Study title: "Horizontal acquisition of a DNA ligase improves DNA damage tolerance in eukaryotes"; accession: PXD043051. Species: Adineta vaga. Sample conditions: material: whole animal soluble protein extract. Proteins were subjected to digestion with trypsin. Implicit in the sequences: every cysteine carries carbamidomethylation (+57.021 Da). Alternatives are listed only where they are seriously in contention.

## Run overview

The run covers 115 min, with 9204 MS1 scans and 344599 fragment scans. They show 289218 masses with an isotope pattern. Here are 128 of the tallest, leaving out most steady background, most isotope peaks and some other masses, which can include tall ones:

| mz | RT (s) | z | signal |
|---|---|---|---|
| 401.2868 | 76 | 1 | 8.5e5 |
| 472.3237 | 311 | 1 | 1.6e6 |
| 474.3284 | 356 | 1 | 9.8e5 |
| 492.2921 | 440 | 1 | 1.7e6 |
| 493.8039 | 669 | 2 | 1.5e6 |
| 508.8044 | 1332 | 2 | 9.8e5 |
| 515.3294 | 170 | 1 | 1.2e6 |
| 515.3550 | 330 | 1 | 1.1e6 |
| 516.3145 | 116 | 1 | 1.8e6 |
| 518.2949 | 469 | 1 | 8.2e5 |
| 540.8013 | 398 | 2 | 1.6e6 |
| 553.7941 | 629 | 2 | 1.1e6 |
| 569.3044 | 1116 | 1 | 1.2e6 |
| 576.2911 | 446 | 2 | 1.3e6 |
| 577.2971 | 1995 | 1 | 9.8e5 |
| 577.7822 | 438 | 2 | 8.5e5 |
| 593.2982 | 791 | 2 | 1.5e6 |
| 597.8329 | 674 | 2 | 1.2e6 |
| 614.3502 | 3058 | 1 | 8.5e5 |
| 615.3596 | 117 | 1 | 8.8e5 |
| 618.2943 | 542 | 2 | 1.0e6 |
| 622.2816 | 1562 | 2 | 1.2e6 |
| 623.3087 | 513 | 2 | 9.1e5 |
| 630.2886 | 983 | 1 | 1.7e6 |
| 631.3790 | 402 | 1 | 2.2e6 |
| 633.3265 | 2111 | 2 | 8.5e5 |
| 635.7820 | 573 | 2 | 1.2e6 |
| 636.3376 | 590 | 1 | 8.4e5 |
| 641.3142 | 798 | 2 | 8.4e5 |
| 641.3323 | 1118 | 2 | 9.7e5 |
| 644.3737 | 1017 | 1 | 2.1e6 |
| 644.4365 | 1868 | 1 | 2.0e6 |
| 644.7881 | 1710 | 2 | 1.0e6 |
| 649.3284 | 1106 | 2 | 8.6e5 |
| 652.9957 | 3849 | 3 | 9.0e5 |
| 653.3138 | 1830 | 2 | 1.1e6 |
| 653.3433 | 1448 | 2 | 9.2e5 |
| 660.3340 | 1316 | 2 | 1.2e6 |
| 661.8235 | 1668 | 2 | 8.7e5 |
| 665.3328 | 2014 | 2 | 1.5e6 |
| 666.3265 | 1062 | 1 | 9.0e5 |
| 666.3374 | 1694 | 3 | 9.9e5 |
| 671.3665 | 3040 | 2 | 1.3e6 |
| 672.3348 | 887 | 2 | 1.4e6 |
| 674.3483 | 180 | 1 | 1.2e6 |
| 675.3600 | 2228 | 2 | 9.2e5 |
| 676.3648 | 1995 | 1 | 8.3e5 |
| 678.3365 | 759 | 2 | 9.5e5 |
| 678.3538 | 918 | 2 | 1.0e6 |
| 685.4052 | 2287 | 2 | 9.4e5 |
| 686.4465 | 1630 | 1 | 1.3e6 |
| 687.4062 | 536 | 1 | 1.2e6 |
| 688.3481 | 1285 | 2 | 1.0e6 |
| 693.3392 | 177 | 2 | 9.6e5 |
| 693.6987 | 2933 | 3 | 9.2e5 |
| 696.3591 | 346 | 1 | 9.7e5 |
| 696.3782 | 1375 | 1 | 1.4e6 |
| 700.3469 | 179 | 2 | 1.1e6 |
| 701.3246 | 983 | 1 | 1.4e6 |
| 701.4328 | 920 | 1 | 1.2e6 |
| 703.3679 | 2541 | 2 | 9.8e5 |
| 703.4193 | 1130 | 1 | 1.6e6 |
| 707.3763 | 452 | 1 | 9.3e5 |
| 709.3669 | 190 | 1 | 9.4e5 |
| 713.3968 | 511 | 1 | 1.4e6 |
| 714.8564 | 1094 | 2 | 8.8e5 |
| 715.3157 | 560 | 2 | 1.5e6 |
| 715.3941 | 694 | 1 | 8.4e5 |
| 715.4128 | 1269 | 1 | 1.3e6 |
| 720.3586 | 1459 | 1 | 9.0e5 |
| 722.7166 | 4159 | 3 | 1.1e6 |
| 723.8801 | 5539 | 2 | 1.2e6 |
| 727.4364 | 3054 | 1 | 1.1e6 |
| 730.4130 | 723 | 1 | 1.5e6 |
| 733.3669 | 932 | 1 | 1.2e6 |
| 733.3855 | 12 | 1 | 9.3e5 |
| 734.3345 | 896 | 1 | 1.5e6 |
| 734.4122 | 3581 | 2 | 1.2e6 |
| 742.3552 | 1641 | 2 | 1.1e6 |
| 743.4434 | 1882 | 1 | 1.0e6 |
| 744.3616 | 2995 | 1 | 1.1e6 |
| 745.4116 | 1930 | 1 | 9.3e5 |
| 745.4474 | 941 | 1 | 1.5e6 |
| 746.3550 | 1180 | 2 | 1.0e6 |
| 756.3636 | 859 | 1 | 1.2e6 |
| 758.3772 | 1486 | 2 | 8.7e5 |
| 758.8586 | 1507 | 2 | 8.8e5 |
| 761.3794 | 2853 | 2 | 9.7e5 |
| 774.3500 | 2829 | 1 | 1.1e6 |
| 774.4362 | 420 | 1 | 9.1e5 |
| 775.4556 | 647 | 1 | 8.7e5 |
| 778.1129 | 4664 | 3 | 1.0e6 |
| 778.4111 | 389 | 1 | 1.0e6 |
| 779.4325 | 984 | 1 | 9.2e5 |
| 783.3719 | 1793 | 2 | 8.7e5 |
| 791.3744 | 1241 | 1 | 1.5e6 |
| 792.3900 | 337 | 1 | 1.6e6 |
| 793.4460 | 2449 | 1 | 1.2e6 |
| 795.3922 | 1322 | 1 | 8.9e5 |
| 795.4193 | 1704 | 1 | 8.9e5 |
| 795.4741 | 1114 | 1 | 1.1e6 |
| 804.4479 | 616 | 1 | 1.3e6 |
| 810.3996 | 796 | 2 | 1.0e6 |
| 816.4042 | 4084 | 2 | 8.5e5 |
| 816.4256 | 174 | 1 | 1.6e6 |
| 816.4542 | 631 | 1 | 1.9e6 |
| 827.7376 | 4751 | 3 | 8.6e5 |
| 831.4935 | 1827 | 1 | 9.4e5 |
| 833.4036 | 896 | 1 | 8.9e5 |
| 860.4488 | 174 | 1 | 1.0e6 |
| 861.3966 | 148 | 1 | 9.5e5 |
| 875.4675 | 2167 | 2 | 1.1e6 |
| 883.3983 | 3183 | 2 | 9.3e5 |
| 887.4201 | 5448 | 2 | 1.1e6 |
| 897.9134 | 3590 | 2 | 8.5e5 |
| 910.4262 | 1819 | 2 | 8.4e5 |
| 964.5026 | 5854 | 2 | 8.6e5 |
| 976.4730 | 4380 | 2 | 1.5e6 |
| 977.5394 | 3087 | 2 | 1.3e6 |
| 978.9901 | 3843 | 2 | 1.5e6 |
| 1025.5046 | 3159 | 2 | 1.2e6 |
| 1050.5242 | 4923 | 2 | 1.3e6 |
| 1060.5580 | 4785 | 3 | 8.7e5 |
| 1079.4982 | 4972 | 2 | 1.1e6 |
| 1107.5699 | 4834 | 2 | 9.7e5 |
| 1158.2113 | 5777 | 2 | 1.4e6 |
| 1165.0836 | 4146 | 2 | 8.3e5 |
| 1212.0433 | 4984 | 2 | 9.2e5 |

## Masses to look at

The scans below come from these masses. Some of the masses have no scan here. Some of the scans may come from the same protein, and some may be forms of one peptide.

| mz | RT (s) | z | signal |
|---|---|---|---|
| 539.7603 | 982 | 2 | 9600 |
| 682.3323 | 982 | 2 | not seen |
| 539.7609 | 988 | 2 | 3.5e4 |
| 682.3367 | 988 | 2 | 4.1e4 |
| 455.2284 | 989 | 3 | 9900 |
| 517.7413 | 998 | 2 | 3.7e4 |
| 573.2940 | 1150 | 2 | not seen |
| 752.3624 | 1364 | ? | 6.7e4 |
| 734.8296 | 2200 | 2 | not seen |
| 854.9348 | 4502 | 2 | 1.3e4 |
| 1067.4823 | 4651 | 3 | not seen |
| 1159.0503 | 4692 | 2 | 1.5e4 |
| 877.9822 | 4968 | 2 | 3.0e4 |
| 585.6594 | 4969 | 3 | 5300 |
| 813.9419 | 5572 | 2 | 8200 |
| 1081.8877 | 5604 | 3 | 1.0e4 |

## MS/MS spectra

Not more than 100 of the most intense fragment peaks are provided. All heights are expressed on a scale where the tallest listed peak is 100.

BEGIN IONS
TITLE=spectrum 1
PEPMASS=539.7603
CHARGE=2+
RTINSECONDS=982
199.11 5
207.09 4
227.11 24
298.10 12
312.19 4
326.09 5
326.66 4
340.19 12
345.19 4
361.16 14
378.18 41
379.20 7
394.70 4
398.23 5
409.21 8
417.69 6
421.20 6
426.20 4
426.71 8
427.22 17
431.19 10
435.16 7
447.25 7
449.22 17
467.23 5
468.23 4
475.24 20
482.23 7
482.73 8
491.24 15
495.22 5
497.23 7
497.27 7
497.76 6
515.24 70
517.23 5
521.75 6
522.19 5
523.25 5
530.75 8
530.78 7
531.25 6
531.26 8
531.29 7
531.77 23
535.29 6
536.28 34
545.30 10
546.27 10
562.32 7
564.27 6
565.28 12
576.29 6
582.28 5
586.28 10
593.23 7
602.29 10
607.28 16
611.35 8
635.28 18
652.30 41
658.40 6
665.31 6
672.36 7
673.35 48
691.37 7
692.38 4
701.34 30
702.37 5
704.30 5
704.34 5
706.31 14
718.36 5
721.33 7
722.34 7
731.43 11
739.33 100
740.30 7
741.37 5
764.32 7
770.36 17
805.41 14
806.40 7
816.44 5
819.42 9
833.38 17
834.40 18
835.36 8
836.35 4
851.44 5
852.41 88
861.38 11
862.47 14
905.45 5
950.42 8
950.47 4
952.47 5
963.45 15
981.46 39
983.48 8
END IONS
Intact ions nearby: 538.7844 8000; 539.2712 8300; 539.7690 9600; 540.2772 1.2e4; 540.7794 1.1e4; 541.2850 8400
Possible sequences:
* PEISHHCAK | high
Explained peaks: {"a2": 199.11, "b2": 227.11, "int. HC": 298.10, "a3": 312.19, "y5(2+)": 326.66, "b3": 340.19, "y3-17": 361.16, "y3": 378.18, "b4-18": 409.21, "y7(2+)": 426.71, "b4": 427.22, "b7(2+)": 431.19, "int. HHC": 435.16, "int. EISH": 467.23, "int. ISHH": 475.24, "y8-18(2+)": 482.23, "y8-18(2+)+i": 482.73, "y8(2+)": 491.24, "y4-18": 497.23, "y4": 515.24, "precursor-18(2+)": 530.75, "precursor-17(2+)": 531.25, "precursor-18(2+)+i": 531.26, "a5": 536.28, "b5-18": 546.27, "b5": 564.27, "y5-17": 635.28, "y5": 652.30, "b6": 701.34, "y6-18": 721.33, "y6": 739.33, "a7": 833.38, "y7-18": 834.40, "y7": 852.41, "b7": 861.38, "y8-18": 963.45, "y8": 981.46}

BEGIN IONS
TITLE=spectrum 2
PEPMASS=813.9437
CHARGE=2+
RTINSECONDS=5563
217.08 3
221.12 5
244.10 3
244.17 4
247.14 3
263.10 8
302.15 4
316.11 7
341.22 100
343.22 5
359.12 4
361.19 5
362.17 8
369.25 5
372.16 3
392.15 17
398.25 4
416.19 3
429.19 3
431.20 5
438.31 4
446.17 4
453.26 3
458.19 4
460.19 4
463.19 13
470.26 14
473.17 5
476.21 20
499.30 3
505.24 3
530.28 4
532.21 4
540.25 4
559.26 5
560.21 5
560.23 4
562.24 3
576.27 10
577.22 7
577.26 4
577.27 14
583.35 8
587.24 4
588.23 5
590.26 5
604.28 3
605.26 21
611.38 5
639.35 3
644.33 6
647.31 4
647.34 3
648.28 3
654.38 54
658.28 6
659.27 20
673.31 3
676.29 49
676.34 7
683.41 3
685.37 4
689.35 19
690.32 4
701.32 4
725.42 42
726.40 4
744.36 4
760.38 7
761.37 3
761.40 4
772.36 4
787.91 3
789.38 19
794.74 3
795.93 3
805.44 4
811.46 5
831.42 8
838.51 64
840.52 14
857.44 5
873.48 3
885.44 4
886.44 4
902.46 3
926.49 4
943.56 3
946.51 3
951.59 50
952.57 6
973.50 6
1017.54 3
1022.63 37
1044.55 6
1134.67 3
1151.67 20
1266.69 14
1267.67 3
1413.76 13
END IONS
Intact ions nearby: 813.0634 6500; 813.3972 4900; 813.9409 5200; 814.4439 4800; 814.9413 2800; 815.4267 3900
Possible sequences:
* NVFDEAILAALEPPK | high
Explained peaks: {"y2": 244.17, "int. VF": 247.14, "int. FD": 263.10, "int. DEA": 316.11, "y3": 341.22, "b3": 361.19, "int. VFD": 362.17, "int. AILA": 369.25, "int. FDE": 392.15, "y4": 470.26, "b4": 476.21, "y5": 583.35, "b5-18": 587.24, "b5-17": 588.23, "b5": 605.26, "y6": 654.38, "b6-18": 658.28, "b6-17": 659.27, "b6": 676.29, "y7": 725.42, "b7-17": 772.36, "b7": 789.38, "precursor-17(2+)": 805.44, "y8": 838.51, "b8-17": 885.44, "b8": 902.46, "y9": 951.59, "b9": 973.50, "y10": 1022.63, "b10": 1044.55, "y11": 1151.67, "y12": 1266.69, "y13": 1413.76}

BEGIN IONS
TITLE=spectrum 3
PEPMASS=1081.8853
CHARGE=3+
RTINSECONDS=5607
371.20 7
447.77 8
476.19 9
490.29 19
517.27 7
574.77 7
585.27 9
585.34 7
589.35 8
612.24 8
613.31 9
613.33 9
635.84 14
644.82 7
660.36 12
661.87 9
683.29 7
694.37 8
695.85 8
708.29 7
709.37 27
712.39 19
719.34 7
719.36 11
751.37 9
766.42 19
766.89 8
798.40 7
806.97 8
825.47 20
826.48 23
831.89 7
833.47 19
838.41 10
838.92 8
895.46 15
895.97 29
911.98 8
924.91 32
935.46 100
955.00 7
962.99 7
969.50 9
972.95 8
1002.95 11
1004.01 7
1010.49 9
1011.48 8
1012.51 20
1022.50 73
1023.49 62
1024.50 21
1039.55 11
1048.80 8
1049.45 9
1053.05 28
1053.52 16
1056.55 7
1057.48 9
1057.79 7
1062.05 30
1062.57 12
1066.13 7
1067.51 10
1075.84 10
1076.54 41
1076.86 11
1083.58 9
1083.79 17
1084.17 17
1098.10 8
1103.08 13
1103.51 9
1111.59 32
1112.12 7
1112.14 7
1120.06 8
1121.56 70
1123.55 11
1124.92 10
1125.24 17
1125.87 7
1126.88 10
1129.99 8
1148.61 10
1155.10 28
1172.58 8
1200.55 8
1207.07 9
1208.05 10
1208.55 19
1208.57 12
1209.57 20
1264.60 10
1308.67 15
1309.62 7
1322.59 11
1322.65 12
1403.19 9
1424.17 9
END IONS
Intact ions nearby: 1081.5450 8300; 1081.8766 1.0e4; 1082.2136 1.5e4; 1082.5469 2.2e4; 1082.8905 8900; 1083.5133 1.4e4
Possible sequences:
* LRPLSYPQTDVFLVCFSVVSPSSFENVR | fairly high
Explained peaks: {"int. VSPS": 371.20, "y4": 517.27, "b11(2+)": 635.84, "b12(2+)": 709.37, "y13-17(2+)": 719.36, "y6": 751.37, "y7": 838.41, "b15(2+)": 895.46, "b15(2+)+i": 895.97, "y8": 935.46, "b17-17(2+)": 1004.01, "b17(2+)": 1012.51, "y9": 1022.50, "b9-17": 1039.55, "b18-18(2+)": 1053.05, "b18-17(2+)": 1053.52, "b18(2+)": 1062.05, "b19-17(2+)": 1103.08, "b19(2+)": 1111.59, "y10": 1121.56, "b20(2+)": 1155.10}

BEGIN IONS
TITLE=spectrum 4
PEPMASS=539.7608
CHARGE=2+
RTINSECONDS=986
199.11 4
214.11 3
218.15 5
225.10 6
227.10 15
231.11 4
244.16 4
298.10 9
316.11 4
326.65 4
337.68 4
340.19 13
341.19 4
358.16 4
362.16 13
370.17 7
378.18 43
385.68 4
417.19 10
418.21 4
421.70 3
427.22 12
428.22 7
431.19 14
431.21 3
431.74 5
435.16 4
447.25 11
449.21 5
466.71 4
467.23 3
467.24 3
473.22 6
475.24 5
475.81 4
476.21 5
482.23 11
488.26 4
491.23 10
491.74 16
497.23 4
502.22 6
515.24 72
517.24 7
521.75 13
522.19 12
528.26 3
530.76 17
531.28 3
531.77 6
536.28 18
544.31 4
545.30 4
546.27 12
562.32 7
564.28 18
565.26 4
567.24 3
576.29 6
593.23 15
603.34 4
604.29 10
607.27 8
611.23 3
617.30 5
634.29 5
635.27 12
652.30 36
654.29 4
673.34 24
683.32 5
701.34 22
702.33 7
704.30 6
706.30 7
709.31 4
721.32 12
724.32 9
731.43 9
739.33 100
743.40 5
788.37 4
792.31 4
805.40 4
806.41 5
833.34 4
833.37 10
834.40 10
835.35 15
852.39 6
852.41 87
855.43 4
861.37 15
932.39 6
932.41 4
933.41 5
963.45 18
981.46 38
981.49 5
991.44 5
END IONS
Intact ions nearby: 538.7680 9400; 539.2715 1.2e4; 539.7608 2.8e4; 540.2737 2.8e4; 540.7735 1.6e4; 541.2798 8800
The same precursor as scan 1 and at about the same time. Shared peaks include scan 1's y3, y4, y5, y5(2+), y6, y7, y8 and y8(2+).
Possible sequences:
* PEISHHCAK | high
Explained peaks: {"a2": 199.11, "y2": 218.15, "int. SH": 225.10, "b2": 227.10, "int. HC": 298.10, "y5(2+)": 326.65, "b3": 340.19, "int. SHH": 362.16, "y6(2+)": 370.17, "y3": 378.18, "b4": 427.22, "b7(2+)": 431.19, "int. HHC": 435.16, "b8(2+)": 466.71, "int. EISH": 467.23, "int. ISHH": 475.24, "y8-18(2+)": 482.23, "y8(2+)": 491.23, "y4-18": 497.23, "y4": 515.24, "int. SHHC": 522.19, "precursor-18(2+)": 530.76, "a5": 536.28, "b5-18": 546.27, "b5": 564.28, "y5-17": 635.27, "y5": 652.30, "a6": 673.34, "b6-18": 683.32, "b6": 701.34, "y6-18": 721.32, "y6": 739.33, "a7": 833.37, "y7-18": 834.40, "y7": 852.41, "b7": 861.37, "y8-18": 963.45, "y8": 981.46}

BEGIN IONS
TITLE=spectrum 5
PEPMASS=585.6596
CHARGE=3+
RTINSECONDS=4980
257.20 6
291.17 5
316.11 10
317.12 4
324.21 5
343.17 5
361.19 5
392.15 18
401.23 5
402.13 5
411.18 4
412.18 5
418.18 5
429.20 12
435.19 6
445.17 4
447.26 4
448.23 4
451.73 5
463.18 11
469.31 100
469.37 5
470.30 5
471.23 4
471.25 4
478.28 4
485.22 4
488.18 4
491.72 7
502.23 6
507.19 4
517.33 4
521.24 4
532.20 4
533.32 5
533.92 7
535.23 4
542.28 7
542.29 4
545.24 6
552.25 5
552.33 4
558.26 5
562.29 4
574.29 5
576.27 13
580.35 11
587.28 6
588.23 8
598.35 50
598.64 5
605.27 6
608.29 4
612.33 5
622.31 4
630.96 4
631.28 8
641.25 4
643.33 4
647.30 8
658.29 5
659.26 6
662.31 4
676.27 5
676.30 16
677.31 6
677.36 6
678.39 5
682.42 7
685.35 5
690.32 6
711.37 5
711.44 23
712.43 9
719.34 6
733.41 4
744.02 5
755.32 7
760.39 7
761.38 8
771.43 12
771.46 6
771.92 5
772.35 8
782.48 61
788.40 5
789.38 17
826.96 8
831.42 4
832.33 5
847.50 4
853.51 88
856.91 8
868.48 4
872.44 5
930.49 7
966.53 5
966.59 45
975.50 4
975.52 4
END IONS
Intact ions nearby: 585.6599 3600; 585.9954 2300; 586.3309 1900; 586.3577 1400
Against scan 2, this peptide measures about 128.08 Da heavier. Shared peaks include that scan's b3, b5, b6 and b7. Shifted by that mass: scan 2's y3 to 469.31 (y4 here), y4 to 598.35 (y5 here), y5 to 711.44 (y6 here), y6 to 782.48 (y7 here), y7 to 853.51 (y8 here).
Possible sequences:
* NVFDEAILAALEPPKK | high
Explained peaks: {"y2-18": 257.20, "y5-17(2+)": 291.17, "b3-18": 343.17, "b3": 361.19, "int. DEAI": 429.20, "int. FDEA": 463.18, "y4": 469.31, "y5-18": 580.35, "b5-17": 588.23, "y5": 598.35, "b5": 605.27, "b6-18": 658.29, "b6-17": 659.26, "b6": 676.30, "y6": 711.44, "a7": 761.38, "y14(2+)": 771.43, "b7-17": 772.35, "y7": 782.48, "b7": 789.38, "y8": 853.51, "y9": 966.59}

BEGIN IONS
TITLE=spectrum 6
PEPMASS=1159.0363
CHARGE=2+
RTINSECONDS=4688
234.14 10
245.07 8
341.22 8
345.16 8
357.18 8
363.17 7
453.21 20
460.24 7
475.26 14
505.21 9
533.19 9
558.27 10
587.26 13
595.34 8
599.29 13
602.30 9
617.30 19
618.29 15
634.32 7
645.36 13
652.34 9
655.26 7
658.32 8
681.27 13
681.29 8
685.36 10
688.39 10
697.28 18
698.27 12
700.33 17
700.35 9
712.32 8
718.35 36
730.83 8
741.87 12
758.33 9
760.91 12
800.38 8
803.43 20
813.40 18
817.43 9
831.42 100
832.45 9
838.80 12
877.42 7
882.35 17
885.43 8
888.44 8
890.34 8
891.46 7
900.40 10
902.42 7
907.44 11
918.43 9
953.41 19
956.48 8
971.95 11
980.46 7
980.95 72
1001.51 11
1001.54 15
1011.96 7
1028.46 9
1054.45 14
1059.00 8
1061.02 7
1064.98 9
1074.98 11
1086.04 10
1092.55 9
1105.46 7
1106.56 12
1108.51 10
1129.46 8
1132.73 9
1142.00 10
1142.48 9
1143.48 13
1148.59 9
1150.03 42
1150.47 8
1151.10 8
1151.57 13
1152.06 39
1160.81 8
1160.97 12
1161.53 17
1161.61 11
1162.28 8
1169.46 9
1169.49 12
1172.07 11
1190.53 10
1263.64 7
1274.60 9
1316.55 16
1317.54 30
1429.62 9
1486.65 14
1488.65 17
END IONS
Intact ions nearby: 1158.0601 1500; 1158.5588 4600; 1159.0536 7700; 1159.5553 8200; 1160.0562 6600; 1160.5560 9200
Possible sequences:
* IGGEPYTLGLFDTAGQEDYDR | high
Explained peaks: {"b4": 357.18, "y3": 453.21, "int. PYTL": 475.26, "b6-18": 599.29, "b6": 617.30, "int. PYTLGL": 645.36, "y5": 697.28, "b7-18": 700.33, "b7": 718.35, "y14(2+)": 800.38, "a8": 803.43, "b8-18": 813.40, "b8": 831.42, "y7": 882.35, "b9": 888.44, "y8": 953.41, "y17-18(2+)": 971.95, "y17(2+)": 980.95, "b10": 1001.54, "y9": 1054.45, "y19-18(2+)": 1064.98, "b11": 1148.59, "precursor-18(2+)": 1150.03, "y10": 1169.46, "b12": 1263.64, "y11": 1316.55, "y12": 1429.62, "y13": 1486.65}

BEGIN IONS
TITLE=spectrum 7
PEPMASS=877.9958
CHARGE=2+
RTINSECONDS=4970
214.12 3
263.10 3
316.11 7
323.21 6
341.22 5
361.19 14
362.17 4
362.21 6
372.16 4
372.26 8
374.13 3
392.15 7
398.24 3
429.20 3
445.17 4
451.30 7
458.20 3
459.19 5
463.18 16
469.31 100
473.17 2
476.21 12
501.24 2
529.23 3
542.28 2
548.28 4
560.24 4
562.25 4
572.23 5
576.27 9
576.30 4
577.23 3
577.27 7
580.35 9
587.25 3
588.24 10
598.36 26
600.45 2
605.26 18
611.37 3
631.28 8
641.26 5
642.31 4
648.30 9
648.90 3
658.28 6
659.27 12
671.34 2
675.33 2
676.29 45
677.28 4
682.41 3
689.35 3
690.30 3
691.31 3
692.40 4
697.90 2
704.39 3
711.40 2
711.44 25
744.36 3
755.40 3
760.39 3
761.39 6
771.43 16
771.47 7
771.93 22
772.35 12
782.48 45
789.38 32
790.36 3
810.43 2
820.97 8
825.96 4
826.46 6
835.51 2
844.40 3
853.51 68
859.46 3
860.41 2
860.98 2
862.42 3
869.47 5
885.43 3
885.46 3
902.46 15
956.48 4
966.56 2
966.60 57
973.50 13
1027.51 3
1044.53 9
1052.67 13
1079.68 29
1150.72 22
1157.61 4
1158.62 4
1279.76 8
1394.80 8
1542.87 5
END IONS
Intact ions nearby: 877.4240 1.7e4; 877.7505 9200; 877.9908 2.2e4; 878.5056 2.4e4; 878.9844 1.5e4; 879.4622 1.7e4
The same neutral mass as scan 5, at another charge and at about the same time. Recurring here: scan 5's b7, y4, y5, y6, y7, y8, y9 and y14(2+).
Possible sequences:
* NVFDEAILAALEPPKK | high
Explained peaks: {"int. FD": 263.10, "int. DEA": 316.11, "int. PPK": 323.21, "b3": 361.19, "int. VFD": 362.17, "y3": 372.26, "int. FDE-18": 374.13, "int. FDE": 392.15, "int. DEAI": 429.20, "y4-18": 451.30, "int. FDEA": 463.18, "y4": 469.31, "b4": 476.21, "a5": 577.27, "y5-18": 580.35, "b5-18": 587.25, "b5-17": 588.24, "y5": 598.36, "b5": 605.26, "a6": 648.30, "b6-18": 658.28, "b6-17": 659.27, "b6": 676.29, "y13(2+)": 697.90, "y6": 711.44, "y14(2+)": 771.43, "y14(2+)+i": 771.93, "b7-17": 772.35, "y7": 782.48, "b7": 789.38, "y15(2+)": 820.97, "y8": 853.51, "precursor-17(2+)": 869.47, "b8-17": 885.43, "b8": 902.46, "b9-17": 956.48, "y9": 966.60, "b9": 973.50, "b10-17": 1027.51, "b10": 1044.53, "y10": 1079.68, "y11": 1150.72, "y12": 1279.76, "y13": 1394.80}

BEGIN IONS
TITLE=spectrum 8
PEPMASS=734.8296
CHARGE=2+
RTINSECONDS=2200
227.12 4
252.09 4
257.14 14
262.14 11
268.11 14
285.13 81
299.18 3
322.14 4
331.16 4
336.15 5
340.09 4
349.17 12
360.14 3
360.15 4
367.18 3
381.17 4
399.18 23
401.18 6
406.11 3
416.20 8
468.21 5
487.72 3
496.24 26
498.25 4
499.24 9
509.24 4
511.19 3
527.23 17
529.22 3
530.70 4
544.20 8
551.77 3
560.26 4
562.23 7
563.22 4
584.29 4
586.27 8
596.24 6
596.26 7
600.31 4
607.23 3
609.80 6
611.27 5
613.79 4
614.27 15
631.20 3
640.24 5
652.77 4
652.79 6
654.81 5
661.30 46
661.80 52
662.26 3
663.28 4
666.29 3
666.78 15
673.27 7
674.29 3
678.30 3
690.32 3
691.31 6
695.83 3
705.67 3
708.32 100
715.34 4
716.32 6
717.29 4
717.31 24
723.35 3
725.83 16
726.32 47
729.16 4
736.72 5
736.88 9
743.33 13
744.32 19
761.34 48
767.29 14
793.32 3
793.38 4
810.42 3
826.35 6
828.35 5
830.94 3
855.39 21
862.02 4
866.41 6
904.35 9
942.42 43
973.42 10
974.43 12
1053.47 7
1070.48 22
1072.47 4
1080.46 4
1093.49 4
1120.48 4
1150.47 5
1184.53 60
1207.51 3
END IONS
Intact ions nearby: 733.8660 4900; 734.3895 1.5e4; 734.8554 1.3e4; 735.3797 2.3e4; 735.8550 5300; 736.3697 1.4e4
Possible sequences:
* FHNQSFPDFSDK | high
Explained peaks: {"a2": 257.14, "y2": 262.14, "b2": 285.13, "y3-18": 331.16, "y3": 349.17, "int. FPD": 360.15, "b6(2+)": 381.17, "b3": 399.18, "y4": 496.24, "a4": 499.24, "b4": 527.23, "a5": 586.27, "b5-18": 596.26, "y5": 611.27, "b5": 614.27, "b11-18(2+)": 652.77, "y11-17(2+)": 652.79, "y11(2+)": 661.30, "y11(2+)+i": 661.80, "y6": 708.32, "precursor-18(2+)": 725.83, "precursor-17(2+)": 726.32, "b6-18": 743.33, "b6-17": 744.32, "b6": 761.34, "y7": 855.39, "y8": 942.42, "b8": 973.42, "b8+i": 974.43, "y9": 1070.48, "b9": 1120.48, "y10": 1184.53, "b10": 1207.51}

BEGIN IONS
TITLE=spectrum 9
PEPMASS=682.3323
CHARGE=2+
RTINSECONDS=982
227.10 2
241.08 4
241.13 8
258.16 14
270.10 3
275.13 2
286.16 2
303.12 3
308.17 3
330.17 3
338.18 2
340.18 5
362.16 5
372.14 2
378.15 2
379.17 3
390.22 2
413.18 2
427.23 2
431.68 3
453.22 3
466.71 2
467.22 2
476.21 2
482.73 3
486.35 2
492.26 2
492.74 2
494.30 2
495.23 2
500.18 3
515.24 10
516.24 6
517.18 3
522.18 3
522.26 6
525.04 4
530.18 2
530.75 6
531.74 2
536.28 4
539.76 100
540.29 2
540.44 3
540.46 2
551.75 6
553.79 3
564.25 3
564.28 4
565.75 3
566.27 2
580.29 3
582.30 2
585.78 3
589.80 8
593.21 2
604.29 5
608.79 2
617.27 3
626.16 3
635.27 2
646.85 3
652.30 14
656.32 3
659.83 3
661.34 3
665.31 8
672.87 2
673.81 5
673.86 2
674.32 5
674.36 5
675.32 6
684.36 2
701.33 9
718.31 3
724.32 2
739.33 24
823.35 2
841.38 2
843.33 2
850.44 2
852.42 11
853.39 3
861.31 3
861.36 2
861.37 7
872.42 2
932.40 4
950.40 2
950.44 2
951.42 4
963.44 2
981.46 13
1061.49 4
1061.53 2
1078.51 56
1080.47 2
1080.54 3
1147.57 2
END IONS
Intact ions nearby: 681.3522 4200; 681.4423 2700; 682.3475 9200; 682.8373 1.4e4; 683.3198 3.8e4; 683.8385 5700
Relative to scan 4, the neutral mass is about 285.14 Da heavier. Recurring here: that scan's y4, y5, y6, y7 and y8.
Possible sequences:
* WVPEISHHCAK | high
Explained peaks: {"a2": 258.16, "int. HH": 275.13, "b2": 286.16, "int. EIS": 330.17, "int. ISH": 338.18, "int. SHH": 362.16, "y4": 515.24, "y9-18(2+)": 530.75, "y9(2+)": 539.76, "int. PEISH": 564.28, "y10-18(2+)": 580.29, "y5-17": 635.27, "y5": 652.30, "precursor-17(2+)": 673.81, "y6": 739.33, "y7": 852.42, "y8-18": 963.44, "y8": 981.46, "y9-17": 1061.49, "y9": 1078.51}

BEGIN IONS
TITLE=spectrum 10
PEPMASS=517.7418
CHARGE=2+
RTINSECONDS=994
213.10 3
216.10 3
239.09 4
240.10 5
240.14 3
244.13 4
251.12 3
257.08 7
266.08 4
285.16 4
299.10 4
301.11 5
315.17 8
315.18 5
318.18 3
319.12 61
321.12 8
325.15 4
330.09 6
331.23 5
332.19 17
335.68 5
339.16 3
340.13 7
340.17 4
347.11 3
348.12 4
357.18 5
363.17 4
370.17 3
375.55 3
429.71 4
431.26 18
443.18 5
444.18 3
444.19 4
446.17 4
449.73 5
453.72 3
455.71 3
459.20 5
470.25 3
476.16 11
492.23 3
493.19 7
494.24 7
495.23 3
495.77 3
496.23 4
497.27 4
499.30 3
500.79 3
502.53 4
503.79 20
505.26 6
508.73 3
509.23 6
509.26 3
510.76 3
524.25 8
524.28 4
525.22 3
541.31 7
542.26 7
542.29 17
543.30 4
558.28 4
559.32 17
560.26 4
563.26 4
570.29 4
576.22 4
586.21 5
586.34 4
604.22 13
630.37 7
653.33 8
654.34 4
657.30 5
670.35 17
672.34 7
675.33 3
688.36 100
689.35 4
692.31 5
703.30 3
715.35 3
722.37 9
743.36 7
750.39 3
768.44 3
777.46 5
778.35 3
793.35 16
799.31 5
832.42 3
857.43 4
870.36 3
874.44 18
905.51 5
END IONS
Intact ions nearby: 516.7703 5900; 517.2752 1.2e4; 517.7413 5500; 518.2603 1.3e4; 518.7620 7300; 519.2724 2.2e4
Possible sequences: unidentified

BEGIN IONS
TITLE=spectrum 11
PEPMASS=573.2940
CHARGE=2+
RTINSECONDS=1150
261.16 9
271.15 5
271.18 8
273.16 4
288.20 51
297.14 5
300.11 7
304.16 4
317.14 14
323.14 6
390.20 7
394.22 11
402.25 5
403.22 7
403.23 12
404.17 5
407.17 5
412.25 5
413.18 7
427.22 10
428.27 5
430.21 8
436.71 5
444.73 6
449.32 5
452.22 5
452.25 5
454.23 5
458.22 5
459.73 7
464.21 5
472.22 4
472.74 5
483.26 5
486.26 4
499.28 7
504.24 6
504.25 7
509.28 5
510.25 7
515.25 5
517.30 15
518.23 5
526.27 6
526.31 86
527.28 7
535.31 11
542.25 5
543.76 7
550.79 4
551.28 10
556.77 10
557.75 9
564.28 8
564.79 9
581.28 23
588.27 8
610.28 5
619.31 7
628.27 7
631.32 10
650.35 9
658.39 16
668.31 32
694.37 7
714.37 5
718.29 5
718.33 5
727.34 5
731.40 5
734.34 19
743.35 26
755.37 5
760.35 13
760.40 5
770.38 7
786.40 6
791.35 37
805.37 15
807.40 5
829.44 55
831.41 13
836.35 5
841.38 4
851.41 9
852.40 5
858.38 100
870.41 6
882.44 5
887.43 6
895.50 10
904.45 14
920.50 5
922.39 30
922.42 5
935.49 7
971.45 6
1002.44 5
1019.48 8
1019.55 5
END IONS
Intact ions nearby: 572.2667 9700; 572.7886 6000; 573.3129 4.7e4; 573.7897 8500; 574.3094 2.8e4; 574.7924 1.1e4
Possible sequences:
* CRPLTDDLR | medium
Explained peaks: {"y2-17": 271.18, "y2": 288.20, "b2-17": 300.11, "b2": 317.14, "y3": 403.23, "int. PLTD": 427.22, "a4": 499.28, "b4-17": 510.25, "b4": 527.28, "int. PLTDD": 542.25, "precursor-18(2+)": 564.28, "y5": 619.31, "y6-18": 714.37, "b6": 743.35, "y7": 829.44, "b7": 858.38, "b8": 971.45}

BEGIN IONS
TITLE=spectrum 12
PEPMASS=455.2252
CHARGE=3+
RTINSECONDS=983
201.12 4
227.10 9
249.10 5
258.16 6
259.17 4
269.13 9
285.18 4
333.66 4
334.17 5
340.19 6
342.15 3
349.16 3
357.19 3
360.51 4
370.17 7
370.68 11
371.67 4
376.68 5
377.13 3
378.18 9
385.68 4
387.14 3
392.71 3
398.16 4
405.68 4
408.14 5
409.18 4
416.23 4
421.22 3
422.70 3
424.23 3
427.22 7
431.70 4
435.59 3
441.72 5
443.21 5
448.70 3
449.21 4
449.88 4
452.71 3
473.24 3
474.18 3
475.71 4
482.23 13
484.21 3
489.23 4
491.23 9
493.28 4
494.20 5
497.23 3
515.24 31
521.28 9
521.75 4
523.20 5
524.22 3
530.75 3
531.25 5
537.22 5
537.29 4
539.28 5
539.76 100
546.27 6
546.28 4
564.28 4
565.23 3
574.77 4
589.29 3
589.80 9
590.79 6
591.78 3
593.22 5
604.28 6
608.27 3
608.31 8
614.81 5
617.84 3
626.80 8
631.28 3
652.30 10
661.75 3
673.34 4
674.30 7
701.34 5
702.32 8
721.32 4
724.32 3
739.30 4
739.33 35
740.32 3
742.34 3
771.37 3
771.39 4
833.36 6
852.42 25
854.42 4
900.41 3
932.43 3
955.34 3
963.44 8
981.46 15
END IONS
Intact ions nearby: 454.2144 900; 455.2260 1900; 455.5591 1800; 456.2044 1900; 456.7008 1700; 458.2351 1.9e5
Same neutral mass as scan 9, at another charge and at about the same time. Shared peaks include that scan's y4, y5, y6, y7, y8 and y9(2+).
Possible sequences:
* WVPEISHHCAK | high
Explained peaks: {"y2-17": 201.12, "int. PE": 227.10, "a2": 258.16, "int. PEI": 340.19, "y6(2+)": 370.17, "y3": 378.18, "int. PEIS": 427.22, "y8-18(2+)": 482.23, "y8(2+)": 491.23, "y4-18": 497.23, "y4": 515.24, "y9-18(2+)": 530.75, "y9(2+)": 539.76, "int. PEISH": 564.28, "y5": 652.30, "int. PEISHH": 701.34, "y6-18": 721.32, "y6": 739.33, "y7": 852.42, "y8-18": 963.44, "y8": 981.46}

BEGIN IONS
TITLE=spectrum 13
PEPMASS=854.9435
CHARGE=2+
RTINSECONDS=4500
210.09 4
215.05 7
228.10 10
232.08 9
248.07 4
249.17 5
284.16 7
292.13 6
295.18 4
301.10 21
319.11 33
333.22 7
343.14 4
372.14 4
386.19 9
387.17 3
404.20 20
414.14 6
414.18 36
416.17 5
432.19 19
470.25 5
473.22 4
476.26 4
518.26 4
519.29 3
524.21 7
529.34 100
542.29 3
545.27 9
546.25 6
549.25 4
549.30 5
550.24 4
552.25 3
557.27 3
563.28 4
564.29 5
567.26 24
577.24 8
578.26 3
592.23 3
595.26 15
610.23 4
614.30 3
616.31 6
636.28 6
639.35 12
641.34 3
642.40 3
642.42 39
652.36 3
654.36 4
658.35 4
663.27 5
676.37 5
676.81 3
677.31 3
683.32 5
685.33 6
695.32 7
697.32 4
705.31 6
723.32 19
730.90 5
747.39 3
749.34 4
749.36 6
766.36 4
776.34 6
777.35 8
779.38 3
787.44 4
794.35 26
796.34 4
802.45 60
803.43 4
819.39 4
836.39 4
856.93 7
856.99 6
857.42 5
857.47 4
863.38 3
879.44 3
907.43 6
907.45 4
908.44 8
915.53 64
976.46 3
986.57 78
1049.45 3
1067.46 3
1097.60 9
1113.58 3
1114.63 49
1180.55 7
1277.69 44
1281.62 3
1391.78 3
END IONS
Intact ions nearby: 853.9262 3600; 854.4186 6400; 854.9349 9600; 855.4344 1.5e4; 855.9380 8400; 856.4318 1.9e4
Possible sequences:
* ACSIYQALCLPVSVK | high
Explained peaks: {"b2": 232.08, "int. CS": 248.07, "int. PVS": 284.16, "b3-18": 301.10, "b3": 319.11, "y3": 333.22, "a4": 404.20, "b4-18": 414.18, "b4": 432.19, "int. CLPV": 470.25, "int. QALC": 473.22, "y5": 529.34, "y10-17(2+)": 549.30, "a5": 567.26, "b5-18": 577.24, "b5": 595.26, "y11(2+)": 639.35, "y6": 642.42, "a6": 695.32, "b6-18": 705.31, "b6": 723.32, "y13-17(2+)": 730.90, "b7-18": 776.34, "b7": 794.35, "y7": 802.45, "a8": 879.44, "b8": 907.43, "y8": 915.53, "y9": 986.57, "b9-18": 1049.45, "b9": 1067.46, "y10-17": 1097.60, "y10": 1114.63, "b10": 1180.55, "y11": 1277.69}

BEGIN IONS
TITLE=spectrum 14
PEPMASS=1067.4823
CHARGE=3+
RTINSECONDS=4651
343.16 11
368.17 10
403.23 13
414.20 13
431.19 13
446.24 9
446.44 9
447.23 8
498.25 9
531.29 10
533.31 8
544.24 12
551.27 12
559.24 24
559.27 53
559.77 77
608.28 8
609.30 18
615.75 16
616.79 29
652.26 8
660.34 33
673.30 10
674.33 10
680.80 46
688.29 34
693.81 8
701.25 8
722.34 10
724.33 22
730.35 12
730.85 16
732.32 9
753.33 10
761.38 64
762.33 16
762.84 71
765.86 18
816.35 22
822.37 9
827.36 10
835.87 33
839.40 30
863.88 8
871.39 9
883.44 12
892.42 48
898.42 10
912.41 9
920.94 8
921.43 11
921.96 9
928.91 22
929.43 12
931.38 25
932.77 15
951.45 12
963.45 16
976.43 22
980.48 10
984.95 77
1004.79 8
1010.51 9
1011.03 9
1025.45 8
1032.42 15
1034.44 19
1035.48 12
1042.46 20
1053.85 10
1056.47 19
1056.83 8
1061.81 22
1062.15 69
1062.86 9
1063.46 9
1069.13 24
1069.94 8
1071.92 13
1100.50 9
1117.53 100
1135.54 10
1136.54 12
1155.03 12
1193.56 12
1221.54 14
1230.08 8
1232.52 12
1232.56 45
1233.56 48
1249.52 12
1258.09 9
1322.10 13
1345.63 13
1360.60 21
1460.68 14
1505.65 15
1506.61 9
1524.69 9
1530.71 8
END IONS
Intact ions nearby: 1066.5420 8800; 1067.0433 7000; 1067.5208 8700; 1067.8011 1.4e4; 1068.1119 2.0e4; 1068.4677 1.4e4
Possible sequences:
* SSQQQEQDTTNLYFANLDPQMTEQDLR | high
Explained peaks: {"int. NLD": 343.16, "y3": 403.23, "int. ANLD": 414.20, "b4": 431.19, "int. FANL": 446.24, "y4": 531.29, "b5": 559.24, "y9(2+)": 559.27, "y10-17(2+)": 608.28, "y10(2+)": 616.79, "y5": 660.34, "b6": 688.29, "y12(2+)": 730.35, "y12(2+)+i": 730.85, "y6": 761.38, "y13(2+)": 765.86, "b7": 816.35, "y14(2+)": 839.40, "y7": 892.42, "y15-17(2+)": 912.41, "y15(2+)": 920.94, "b8": 931.38, "b9": 1032.42, "precursor-17(3+)": 1061.81, "precursor-17(3+)+i": 1062.15, "y9-17": 1100.50, "y9": 1117.53, "y19(2+)": 1135.54, "y10": 1232.56, "y10+i": 1233.56, "y11": 1345.63, "b12": 1360.60, "b13-18": 1505.65, "b13-17": 1506.61, "y13": 1530.71}

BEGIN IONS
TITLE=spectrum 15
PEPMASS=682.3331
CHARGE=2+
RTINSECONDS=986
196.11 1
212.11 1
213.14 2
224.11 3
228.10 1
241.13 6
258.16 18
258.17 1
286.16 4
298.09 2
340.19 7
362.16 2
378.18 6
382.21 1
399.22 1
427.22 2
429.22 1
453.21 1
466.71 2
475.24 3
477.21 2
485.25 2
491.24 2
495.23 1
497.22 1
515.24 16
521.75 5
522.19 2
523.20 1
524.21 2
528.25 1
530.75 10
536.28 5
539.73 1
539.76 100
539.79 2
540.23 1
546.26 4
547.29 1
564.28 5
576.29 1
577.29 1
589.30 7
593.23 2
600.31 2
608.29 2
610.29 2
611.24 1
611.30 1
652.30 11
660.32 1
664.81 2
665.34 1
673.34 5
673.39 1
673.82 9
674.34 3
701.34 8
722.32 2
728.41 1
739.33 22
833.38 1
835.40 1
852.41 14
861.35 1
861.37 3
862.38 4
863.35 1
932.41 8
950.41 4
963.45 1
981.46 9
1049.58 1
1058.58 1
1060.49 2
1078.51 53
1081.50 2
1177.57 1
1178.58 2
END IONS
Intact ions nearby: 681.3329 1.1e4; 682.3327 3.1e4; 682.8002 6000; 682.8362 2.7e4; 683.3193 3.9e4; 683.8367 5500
The same precursor as scan 9 and at about the same time. The peaks in common include scan 9's b2, y4, y5, y6, y7, y8, y9 and y9(2+).
Possible sequences:
* WVPEISHHCAK | high
Explained peaks: {"a2": 258.16, "b2": 286.16, "int. PEI": 340.19, "int. SHH": 362.16, "y3": 378.18, "int. PEIS": 427.22, "int. ISHH": 475.24, "y8(2+)": 491.24, "y4": 515.24, "int. SHHC": 522.19, "y9-18(2+)": 530.75, "y9(2+)": 539.76, "int. PEISH": 564.28, "y10(2+)": 589.30, "y5": 652.30, "precursor-17(2+)": 673.82, "int. PEISHH": 701.34, "y6-17": 722.32, "y6": 739.33, "y7-17": 835.40, "y7": 852.41, "y8-18": 963.45, "y8": 981.46, "y9-18": 1060.49, "y9": 1078.51, "y10": 1177.57, "y10+i": 1178.58}

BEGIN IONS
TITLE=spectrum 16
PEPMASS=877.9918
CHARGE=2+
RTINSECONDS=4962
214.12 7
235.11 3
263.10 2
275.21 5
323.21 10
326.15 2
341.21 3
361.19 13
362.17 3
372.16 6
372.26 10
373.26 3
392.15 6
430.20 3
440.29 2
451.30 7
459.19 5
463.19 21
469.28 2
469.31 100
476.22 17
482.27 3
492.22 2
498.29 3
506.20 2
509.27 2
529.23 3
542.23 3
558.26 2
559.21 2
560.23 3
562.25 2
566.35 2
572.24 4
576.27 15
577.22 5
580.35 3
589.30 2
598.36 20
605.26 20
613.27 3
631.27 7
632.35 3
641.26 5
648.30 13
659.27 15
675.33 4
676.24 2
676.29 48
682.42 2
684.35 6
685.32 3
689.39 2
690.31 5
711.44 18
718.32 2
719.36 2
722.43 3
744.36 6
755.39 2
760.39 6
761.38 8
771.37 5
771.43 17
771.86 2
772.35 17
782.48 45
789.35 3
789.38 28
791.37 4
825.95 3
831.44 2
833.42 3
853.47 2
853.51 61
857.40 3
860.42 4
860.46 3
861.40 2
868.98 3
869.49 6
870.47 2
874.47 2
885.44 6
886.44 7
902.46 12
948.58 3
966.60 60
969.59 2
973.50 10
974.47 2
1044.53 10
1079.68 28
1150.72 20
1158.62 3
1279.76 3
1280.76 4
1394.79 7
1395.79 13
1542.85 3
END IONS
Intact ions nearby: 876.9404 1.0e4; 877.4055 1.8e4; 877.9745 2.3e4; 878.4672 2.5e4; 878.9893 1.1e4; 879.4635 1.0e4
The same precursor as scan 7 and at about the same time. Recurring here: that scan's y7, y8, y9, y10, y11, y12, y13 and y14(2+).
Possible sequences:
* NVFDEAILAALEPPKK | high
Explained peaks: {"b2": 214.12, "int. FD-28": 235.11, "int. FD": 263.10, "y2": 275.21, "int. PPK": 323.21, "b3": 361.19, "int. VFD": 362.17, "y3": 372.26, "int. FDE": 392.15, "y4-18": 451.30, "b4-17": 459.19, "int. FDEA": 463.19, "y4": 469.31, "b4": 476.22, "y5-18": 580.35, "y5": 598.36, "b5": 605.26, "b6-17": 659.27, "b6": 676.29, "y6": 711.44, "a7": 761.38, "b7-18": 771.37, "y14(2+)": 771.43, "b7-17": 772.35, "y7": 782.48, "b7": 789.38, "y8": 853.51, "precursor-18(2+)": 868.98, "b8-17": 885.44, "b8-17+i": 886.44, "b8": 902.46, "y9-18": 948.58, "y9": 966.60, "b9": 973.50, "b10": 1044.53, "y10": 1079.68, "y11": 1150.72, "y12": 1279.76, "y12+i": 1280.76, "y13": 1394.79}

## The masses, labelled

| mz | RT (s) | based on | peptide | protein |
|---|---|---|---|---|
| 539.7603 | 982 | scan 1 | PEISHHCAK | Cell division control protein 42 homolog (A0A815RMN3) |
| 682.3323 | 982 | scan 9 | WVPEISHHCAK | Cell division control protein 42 homolog (A0A815RMN3) |
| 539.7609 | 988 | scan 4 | PEISHHCAK | Cell division control protein 42 homolog (A0A815RMN3) |
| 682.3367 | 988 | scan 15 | WVPEISHHCAK | Cell division control protein 42 homolog (A0A815RMN3) |
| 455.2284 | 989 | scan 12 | WVPEISHHCAK | Cell division control protein 42 homolog (A0A815RMN3) |
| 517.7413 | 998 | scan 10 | not assigned | - |
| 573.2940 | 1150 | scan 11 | CRPLTDDLR (uncertain) | TBC1 domain family member 23 (A0A814TNK0), if the peptide is right |
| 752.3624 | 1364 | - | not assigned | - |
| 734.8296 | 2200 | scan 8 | FHNQSFPDFSDK | RRM domain-containing protein (A0A818UFV1) |
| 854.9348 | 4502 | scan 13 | ACSIYQALCLPVSVK | TBC1 domain family member 23 (A0A814TNK0) |
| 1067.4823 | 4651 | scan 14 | SSQQQEQDTTNLYFANLDPQMTEQDLR | RRM domain-containing protein (A0A818UFV1) |
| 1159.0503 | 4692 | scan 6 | IGGEPYTLGLFDTAGQEDYDR | Cell division control protein 42 homolog (A0A815RMN3) |
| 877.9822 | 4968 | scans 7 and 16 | NVFDEAILAALEPPKK | Cell division control protein 42 homolog (A0A815RMN3) |
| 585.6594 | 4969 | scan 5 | NVFDEAILAALEPPKK | Cell division control protein 42 homolog (A0A815RMN3) |
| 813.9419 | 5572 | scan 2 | NVFDEAILAALEPPK | Cell division control protein 42 homolog (A0A815RMN3) |
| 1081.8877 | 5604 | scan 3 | LRPLSYPQTDVFLVCFSVVSPSSFENVR | Cell division control protein 42 homolog (A0A815RMN3) |

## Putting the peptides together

- Scans 1, 2, 3, 4, 5, 6, 7, 9, 12, 15 and 16: 6 peptides of Cell division control protein 42 homolog (EDS130_LOCUS10211, A0A815RMN3, Adineta ricciae). These scans cover residues 46-94, 97-107 and 167-182 of its 191 residues.
- Scans 8 and 14: 2 peptides of RRM domain-containing protein (OKA104_LOCUS12188, A0A818UFV1, Adineta steineri). These scans cover residues 274-300 and 343-354 of its 555 residues.